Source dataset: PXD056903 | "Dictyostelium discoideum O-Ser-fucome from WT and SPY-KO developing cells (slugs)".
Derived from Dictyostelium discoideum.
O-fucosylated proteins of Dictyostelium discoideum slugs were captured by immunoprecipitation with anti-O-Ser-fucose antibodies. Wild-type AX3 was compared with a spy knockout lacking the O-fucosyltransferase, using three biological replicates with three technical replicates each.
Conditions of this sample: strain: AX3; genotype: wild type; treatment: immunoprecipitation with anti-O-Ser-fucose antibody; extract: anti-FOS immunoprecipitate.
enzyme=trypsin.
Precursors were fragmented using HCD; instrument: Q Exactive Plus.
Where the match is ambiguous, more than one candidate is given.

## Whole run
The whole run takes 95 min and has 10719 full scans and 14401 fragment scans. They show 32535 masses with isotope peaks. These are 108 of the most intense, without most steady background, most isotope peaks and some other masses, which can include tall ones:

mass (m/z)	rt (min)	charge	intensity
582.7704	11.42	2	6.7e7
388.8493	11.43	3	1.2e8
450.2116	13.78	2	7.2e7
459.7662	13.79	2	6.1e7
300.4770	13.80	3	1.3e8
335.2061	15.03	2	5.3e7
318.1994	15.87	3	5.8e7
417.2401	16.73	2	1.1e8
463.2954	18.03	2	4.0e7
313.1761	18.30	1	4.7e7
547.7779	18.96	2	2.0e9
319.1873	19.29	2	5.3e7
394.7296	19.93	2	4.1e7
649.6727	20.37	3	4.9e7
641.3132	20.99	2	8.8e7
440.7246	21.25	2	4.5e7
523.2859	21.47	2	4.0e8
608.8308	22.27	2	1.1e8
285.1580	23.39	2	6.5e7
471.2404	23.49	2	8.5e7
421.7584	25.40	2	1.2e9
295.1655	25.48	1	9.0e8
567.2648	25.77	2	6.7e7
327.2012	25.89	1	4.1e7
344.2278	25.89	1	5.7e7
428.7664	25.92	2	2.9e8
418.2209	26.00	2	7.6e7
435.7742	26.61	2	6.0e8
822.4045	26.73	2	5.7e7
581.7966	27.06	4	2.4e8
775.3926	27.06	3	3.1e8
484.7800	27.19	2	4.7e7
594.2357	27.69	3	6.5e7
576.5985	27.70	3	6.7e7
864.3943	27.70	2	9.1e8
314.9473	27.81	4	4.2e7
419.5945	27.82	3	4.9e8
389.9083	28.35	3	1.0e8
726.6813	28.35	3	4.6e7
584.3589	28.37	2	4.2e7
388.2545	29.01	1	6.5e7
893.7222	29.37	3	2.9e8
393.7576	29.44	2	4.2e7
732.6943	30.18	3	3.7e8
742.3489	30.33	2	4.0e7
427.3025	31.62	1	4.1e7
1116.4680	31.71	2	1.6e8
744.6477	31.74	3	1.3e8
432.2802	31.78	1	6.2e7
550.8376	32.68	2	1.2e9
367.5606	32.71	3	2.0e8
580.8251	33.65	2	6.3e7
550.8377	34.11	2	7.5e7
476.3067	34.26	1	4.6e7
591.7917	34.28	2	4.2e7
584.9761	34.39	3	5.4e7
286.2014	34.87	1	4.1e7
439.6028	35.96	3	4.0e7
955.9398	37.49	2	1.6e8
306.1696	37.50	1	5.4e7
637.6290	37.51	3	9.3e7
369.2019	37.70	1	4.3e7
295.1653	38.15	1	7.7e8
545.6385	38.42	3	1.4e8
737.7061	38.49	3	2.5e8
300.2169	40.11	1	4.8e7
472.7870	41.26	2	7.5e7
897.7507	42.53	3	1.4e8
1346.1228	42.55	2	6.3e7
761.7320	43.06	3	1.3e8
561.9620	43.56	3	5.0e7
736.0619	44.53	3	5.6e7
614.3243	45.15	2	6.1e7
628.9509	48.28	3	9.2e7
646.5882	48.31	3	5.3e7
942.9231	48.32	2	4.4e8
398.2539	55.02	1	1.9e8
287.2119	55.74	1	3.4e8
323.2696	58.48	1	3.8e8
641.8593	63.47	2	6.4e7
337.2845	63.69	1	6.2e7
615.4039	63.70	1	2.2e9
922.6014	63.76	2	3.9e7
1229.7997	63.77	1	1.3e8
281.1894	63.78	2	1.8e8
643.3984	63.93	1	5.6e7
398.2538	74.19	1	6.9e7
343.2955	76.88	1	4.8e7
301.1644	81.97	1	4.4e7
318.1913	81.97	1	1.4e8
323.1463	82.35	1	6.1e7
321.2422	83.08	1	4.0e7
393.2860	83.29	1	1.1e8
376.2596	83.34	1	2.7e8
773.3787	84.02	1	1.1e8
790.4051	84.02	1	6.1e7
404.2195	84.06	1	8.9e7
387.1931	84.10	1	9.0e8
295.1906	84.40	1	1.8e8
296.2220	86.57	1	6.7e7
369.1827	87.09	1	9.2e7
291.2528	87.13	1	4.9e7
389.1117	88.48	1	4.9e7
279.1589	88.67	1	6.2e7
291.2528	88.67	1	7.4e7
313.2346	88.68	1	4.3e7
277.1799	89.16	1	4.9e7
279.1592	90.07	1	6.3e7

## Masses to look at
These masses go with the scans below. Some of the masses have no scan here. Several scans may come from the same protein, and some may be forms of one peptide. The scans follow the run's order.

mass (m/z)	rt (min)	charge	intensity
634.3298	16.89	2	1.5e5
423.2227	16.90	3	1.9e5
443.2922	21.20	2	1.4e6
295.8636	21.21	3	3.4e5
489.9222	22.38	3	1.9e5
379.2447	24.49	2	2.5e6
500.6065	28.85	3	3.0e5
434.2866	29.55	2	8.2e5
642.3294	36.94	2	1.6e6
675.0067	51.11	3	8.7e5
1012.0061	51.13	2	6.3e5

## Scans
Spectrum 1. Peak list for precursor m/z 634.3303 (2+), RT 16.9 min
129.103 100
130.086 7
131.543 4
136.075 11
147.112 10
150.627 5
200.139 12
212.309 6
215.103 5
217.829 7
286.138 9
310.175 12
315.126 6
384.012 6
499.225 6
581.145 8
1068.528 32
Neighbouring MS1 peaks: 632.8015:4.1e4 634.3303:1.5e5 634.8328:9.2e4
Candidates:
- AKEDTTQALYK: 85%
Source protein: Calmodulin-like protein (calB, O00897)
Marked peaks: y1-H2O 129.103 | y1-NH3 130.086 | Imm-Y 136.075 | y1 147.112 | b2 200.139 | y2 310.175 | y9 1068.528

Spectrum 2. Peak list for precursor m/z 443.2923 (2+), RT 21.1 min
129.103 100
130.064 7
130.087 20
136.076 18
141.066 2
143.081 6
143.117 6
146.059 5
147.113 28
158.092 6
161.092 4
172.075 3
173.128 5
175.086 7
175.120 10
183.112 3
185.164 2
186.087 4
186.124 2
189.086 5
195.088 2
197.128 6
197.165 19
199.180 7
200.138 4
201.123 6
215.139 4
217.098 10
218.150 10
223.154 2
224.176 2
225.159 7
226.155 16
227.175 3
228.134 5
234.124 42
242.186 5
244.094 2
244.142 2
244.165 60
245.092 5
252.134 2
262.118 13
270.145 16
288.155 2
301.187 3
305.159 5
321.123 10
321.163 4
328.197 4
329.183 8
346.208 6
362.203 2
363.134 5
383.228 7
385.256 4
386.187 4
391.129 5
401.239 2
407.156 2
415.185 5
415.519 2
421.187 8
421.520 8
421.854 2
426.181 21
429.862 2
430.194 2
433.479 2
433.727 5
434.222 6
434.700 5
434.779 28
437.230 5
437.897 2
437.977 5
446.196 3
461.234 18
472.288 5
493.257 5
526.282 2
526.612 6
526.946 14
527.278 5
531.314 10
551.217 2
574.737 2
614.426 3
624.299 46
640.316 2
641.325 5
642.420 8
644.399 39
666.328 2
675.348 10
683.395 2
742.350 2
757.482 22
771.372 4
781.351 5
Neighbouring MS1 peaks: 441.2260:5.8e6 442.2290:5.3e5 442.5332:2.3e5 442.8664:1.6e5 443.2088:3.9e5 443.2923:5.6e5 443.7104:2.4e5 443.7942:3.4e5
Candidates:
- KILSSLPK: 85%
- KLLSSLPK: 15%
Leucine and isoleucine cannot be told apart here.
Source protein: Uncharacterized protein (DDB_G0268646, B0G0Y7)
Marked peaks (first sequence): y1-H2O 129.103 | y1-NH3 130.087 | y1 147.113 | b2-H2O 224.176 | b2-NH3 225.159 | y2-H2O 226.155 | b2 242.186 | y2 244.165 | LSS-H2O internal 270.145 | LSS internal 288.155 | ILSS internal 401.239 | parent-NH3^2+ 434.779 | y5 531.314 | a6 614.426 | b6 642.420 | y6 644.399 | y7 757.482
Looks chimeric with: NFYDQAK/2 at m/z 443.21, with y2 218.150 | b2 262.118 | y3 346.208 | y4 461.234 | y5 624.299 | y6 771.372

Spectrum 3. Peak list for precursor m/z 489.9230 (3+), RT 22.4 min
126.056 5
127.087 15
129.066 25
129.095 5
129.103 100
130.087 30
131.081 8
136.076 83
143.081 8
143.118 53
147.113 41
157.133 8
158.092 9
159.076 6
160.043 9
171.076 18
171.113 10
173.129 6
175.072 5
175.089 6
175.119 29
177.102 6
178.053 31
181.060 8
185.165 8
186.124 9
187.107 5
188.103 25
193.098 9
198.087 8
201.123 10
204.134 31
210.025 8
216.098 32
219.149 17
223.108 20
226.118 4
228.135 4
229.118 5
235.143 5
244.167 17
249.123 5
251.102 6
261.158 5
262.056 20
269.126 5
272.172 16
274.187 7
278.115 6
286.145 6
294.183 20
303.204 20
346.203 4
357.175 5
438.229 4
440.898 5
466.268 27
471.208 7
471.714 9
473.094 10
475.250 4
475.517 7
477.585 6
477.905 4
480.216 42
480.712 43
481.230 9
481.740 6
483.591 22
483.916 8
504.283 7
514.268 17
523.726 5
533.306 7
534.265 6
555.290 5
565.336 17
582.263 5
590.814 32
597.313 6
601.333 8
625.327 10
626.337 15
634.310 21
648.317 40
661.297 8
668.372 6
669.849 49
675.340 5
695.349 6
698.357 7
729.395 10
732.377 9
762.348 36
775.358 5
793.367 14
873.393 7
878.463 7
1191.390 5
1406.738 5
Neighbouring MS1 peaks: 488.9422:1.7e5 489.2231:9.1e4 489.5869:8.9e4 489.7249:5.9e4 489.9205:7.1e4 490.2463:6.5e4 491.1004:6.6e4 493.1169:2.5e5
Candidates:
- GASADGKDSIVYVGK picked at isotope +1: 99%
Source protein: Cytosol aminopeptidase (lap, Q5V9F0)
Marked peaks: b2 129.066 | y1-H2O 129.103 | y1-NH3 130.087 | Imm-Y 136.076 | y1 147.113 | y2-H2O 186.124 | y2-NH3 187.107 | a3 188.103 | b3-H2O 198.087 | y2 204.134 | b3 216.098 | b4-H2O 269.126 | y3 303.204 | y4 466.268 | parent-H2O^3+ 483.591 | parent-NH3^3+ 483.916 | y10^2+ 533.306 | y5 565.336 | y11^2+ 590.814 | y12^2+ 626.337 | y13^2+ 669.849

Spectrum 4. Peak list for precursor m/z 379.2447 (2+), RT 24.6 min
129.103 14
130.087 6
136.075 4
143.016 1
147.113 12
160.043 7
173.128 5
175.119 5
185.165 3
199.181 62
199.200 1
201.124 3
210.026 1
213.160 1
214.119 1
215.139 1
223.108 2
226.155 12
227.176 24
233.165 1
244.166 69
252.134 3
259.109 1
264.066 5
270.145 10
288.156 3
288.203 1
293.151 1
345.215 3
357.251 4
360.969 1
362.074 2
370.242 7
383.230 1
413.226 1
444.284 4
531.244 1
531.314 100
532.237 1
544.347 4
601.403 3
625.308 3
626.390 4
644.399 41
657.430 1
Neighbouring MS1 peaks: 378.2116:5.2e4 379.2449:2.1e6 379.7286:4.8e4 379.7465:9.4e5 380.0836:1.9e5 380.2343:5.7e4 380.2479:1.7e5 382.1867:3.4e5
Against scan 2, the neutral mass is about 128.10 Da lighter. Recurring here: scan 2's y1, y2, y5 and y6.
Candidates:
- ILSSLPK: 85%
- LLSSLPK: 15%
Leucine and isoleucine cannot be told apart here.
Source protein: Uncharacterized protein (DDB_G0268646, B0G0Y7)
Marked peaks (first sequence): y1-H2O 129.103 | y1-NH3 130.087 | y1 147.113 | LS-CO internal 173.128 | a2 199.181 | LS internal 201.124 | y2-H2O 226.155 | b2 227.176 | y2 244.166 | LSS-H2O internal 270.145 | LSS internal 288.156 | y3 357.251 | parent-H2O^2+ 370.242 | b4-H2O 383.230 | y4 444.284 | y5 531.314 | y6-H2O 626.390 | y6 644.399

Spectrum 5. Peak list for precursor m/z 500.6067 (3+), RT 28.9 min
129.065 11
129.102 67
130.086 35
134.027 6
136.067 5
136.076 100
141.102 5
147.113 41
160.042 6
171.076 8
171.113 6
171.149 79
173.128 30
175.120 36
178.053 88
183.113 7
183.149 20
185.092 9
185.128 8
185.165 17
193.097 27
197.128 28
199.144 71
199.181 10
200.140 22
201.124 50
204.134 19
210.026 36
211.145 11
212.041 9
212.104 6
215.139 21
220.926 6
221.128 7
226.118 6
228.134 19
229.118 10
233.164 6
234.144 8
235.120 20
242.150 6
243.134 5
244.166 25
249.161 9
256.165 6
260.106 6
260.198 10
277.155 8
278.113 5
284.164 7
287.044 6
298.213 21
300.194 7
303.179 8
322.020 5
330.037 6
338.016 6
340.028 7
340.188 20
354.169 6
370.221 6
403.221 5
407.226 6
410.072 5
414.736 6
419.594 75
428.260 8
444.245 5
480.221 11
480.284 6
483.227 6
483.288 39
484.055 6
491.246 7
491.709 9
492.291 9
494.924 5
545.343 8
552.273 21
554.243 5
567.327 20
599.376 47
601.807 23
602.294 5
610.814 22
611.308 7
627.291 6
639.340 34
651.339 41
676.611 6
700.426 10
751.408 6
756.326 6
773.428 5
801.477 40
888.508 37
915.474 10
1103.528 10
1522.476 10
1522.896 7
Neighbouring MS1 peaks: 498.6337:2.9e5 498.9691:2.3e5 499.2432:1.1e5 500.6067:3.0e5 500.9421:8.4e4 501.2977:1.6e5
Candidates:
- VVVVGMAYNPHVSK: 99%
Source protein: Glutaredoxin-like protein (grxB, Q54EX7)
Marked peaks: y1-H2O 129.102 | y1-NH3 130.086 | Imm-Y 136.076 | y1 147.113 | a2 171.149 | b2 199.144 | y2 234.144 | VVG internal 256.165 | GMA internal 260.106 | y5^2+ 284.164 | b3 298.213 | parent-NH3^3+ 494.924 | y10^2+ 552.273 | y5 567.327 | y11^2+ 601.807 | y12^2+ 651.339 | y8 915.474 | y10 1103.528

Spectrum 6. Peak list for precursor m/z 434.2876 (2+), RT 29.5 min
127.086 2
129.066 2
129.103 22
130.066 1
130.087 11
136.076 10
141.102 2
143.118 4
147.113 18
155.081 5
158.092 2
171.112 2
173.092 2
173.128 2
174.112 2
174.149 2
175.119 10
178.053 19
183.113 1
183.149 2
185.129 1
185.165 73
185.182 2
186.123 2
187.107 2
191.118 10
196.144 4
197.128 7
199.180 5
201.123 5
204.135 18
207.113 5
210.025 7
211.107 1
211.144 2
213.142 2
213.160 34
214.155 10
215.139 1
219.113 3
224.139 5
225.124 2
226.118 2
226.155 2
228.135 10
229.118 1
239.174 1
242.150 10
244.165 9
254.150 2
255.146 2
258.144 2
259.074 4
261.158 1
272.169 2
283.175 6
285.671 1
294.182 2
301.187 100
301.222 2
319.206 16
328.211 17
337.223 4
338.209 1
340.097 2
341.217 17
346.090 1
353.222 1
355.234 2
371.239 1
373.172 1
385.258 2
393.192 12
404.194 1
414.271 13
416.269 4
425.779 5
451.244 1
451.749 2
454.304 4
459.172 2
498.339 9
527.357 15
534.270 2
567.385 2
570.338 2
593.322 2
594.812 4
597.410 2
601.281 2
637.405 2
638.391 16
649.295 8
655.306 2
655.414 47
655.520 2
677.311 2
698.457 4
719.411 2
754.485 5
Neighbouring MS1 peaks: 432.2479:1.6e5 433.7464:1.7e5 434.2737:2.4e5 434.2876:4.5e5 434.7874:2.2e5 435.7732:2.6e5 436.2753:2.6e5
Candidates:
- LVQIIPGK: 99%
Source protein: Citrate synthase, mitochondrial (cs, Q553V1)
Marked peaks: PG-CO internal 127.086 | y1-H2O 129.103 | y1-NH3 130.087 | y1 147.113 | PG internal 155.081 | IP-CO internal 183.149 | a2 185.165 | y2-H2O 186.123 | y2-NH3 187.107 | y2 204.135 | IP internal 211.144 | b2 213.160 | QI-CO internal 214.155 | VQ internal 228.135 | QI internal 242.150 | y3-H2O 283.175 | y3 301.187 | y6^2+ 328.211 | b3 341.217 | QII internal 355.234 | y4 414.271 | b4 454.304 | y5 527.357 | b5 567.385 | y6-NH3 638.391 | y6 655.414 | y7 754.485

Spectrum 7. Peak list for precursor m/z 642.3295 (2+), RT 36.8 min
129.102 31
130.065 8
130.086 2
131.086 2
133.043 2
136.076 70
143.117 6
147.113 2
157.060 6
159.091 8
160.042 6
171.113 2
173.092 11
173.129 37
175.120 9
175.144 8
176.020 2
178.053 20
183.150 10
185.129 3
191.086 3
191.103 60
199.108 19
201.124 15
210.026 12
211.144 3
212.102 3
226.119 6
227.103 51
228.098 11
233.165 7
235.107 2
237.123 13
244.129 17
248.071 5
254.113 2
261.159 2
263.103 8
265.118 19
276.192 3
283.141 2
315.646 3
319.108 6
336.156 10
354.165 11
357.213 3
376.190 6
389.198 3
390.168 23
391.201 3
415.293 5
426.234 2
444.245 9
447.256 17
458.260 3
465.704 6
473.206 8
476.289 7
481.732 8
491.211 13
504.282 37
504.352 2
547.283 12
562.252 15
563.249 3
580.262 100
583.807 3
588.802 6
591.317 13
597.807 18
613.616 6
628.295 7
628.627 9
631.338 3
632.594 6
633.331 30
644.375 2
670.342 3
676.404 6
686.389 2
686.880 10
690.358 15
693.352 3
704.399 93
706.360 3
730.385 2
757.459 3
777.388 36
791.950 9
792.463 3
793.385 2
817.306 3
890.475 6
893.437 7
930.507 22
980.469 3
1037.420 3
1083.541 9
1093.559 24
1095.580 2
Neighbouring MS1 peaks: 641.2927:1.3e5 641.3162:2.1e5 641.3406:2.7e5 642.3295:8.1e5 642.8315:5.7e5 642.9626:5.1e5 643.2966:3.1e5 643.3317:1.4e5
Candidates:
- TVKDFIPEYTA: 99%
Source protein: Uncharacterized protein (DDB_G0268646, B0G0Y7)
Marked peaks: Imm-Y 136.076 | y2-H2O 173.092 | a2 173.129 | IP-CO internal 183.150 | y2 191.103 | PE-CO internal 199.108 | b2 201.124 | IP internal 211.144 | PE internal 227.103 | FI-CO internal 233.165 | DF-CO internal 235.107 | YT-CO internal 237.123 | KD internal 244.129 | FI internal 261.159 | DF internal 263.103 | YT internal 265.118 | y3-H2O 336.156 | y3 354.165 | DFI internal 376.190 | PEY internal 390.168 | KDF internal 391.201 | b4-H2O 426.234 | b4 444.245 | PEYT internal 491.211 | KDFI internal 504.282 | b9^2+ 547.283 | y5-H2O 562.252 | y5 580.262 | b10-H2O^2+ 588.802 | b5 591.317 | b10^2+ 597.807 | parent-H2O^2+ 633.331 | a6 676.404 | b6-H2O 686.389 | y6 693.352 | b6 704.399 | y9 1083.541 | b9 1093.559

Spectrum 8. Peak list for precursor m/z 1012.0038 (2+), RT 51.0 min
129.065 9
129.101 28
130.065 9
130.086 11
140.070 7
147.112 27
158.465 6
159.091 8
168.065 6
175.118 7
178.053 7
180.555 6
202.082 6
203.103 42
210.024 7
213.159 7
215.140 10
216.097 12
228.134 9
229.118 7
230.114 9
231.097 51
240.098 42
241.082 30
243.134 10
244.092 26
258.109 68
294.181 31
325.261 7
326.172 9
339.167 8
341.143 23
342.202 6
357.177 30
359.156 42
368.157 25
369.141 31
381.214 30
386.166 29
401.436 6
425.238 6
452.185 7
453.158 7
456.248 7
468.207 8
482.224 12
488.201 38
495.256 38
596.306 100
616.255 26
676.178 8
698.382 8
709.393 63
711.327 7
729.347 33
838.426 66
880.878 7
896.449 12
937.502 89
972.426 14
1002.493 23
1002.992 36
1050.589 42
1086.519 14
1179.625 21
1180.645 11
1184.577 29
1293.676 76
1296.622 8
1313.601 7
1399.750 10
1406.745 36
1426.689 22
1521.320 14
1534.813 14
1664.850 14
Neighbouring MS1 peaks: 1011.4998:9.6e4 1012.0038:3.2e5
Candidates:
- TEQEQLNEIVEITNSFK picked at isotope +1: 99%
Source protein: Uncharacterized protein (DDB_G0268646, B0G0Y7)
Marked peaks: y1-H2O 129.101 | y1-NH3 130.086 | y1 147.112 | NS internal 202.082 | a2 203.103 | IV internal 213.159 | IT internal 215.140 | TN internal 216.097 | LN internal 228.134 | VE internal 229.118 | EQ-CO internal 230.114 | b2 231.097 | EQ-H2O internal 240.098 | EI internal 243.134 | NE internal 244.092 | EQ internal 258.109 | y2 294.181 | LNE-H2O internal 339.167 | b3-H2O 341.143 | EIV internal 342.202 | LNE internal 357.177 | b3 359.156 | QEQ-H2O internal 368.157 | y3 381.214 | QEQ internal 386.166 | NEIV internal 456.248 | b4 488.201 | y4 495.256 | y5 596.306 | b5 616.255 | y6 709.393 | b6-H2O 711.327 | b6 729.347 | y7 838.426 | y15^2+ 896.449 | y8 937.502 | b8 972.426 | parent-H2O^2+ 1002.493 | parent-NH3^2+ 1002.992 | y9 1050.589 | y10 1179.625 | b10 1184.577 | y11 1293.676 | b11 1313.601 | y12 1406.745 | b12 1426.689 | y13 1534.813

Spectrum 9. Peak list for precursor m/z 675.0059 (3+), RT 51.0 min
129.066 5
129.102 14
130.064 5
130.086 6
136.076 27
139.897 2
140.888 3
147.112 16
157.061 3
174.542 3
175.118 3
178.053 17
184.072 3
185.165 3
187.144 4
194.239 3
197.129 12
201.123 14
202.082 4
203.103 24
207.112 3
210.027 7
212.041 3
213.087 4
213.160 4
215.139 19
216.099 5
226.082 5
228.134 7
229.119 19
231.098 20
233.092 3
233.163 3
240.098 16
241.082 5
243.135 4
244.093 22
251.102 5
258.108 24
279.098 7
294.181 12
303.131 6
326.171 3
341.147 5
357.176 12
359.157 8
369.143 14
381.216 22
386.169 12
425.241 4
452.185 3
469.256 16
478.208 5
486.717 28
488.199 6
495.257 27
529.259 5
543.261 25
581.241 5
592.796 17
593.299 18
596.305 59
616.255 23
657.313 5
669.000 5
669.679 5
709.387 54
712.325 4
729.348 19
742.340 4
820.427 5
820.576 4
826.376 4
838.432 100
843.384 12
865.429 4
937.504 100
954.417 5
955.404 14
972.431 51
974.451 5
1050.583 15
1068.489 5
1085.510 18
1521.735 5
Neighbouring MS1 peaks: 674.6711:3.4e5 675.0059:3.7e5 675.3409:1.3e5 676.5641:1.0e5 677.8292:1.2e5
Candidates:
- TEQEQLNEIVEITNSFK picked at isotope +1: 99%
Source protein: Uncharacterized protein (DDB_G0268646, B0G0Y7)
Marked peaks: y1-H2O 129.102 | y1-NH3 130.086 | y1 147.112 | NS-H2O internal 184.072 | IV-CO internal 185.165 | IT-CO internal 187.144 | IT-H2O internal 197.129 | VE-CO internal 201.123 | NS internal 202.082 | a2 203.103 | b2-H2O 213.087 | IV internal 213.160 | IT internal 215.139 | TN internal 216.099 | NE-H2O internal 226.082 | LN internal 228.134 | VE internal 229.119 | b2 231.098 | EQ-H2O internal 240.098 | EI internal 243.135 | NE internal 244.093 | EQ internal 258.108 | y2 294.181 | TNS internal 303.131 | b3-H2O 341.147 | LNE internal 357.176 | b3 359.157 | y3 381.216 | QEQ internal 386.169 | y8^2+ 469.256 | b4 488.199 | y4 495.257 | y5 596.305 | b5 616.255 | parent-NH3^3+ 669.000 | y6 709.387 | b6-NH3 712.325 | b6 729.348 | y7-H2O 820.427 | y7 838.432 | b7 843.384 | y8 937.504 | b8-H2O 954.417 | b8-NH3 955.404 | b8 972.431 | y9 1050.583 | b9-NH3 1068.489 | b9 1085.510

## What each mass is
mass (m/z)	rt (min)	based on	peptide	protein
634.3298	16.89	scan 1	AKEDTTQALYK	calB
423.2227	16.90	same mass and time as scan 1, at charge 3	AKEDTTQALYK	calB
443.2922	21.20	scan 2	KILSSLPK	Uncharacterized protein (B0G0Y7)
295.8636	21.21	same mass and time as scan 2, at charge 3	KILSSLPK	Uncharacterized protein (B0G0Y7)
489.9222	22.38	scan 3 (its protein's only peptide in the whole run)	GASADGKDSIVYVGK picked at isotope +1	lap (rests on one peptide)
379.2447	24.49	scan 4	ILSSLPK	Uncharacterized protein (B0G0Y7)
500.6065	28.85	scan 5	VVVVGMAYNPHVSK	grxB
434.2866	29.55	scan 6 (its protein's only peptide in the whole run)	LVQIIPGK	cs (rests on one peptide)
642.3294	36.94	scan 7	TVKDFIPEYTA	Uncharacterized protein (B0G0Y7)
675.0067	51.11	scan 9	TEQEQLNEIVEITNSFK picked at isotope +1	Uncharacterized protein (B0G0Y7)
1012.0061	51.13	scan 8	TEQEQLNEIVEITNSFK picked at isotope +1	Uncharacterized protein (B0G0Y7)

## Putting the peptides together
- Scans 2, 4, 7, 8 and 9: 4 peptides of Uncharacterized protein (DDB_G0268646, B0G0Y7). These scans cover residues 19-26, 55-71 and 95-105 of its 105 residues.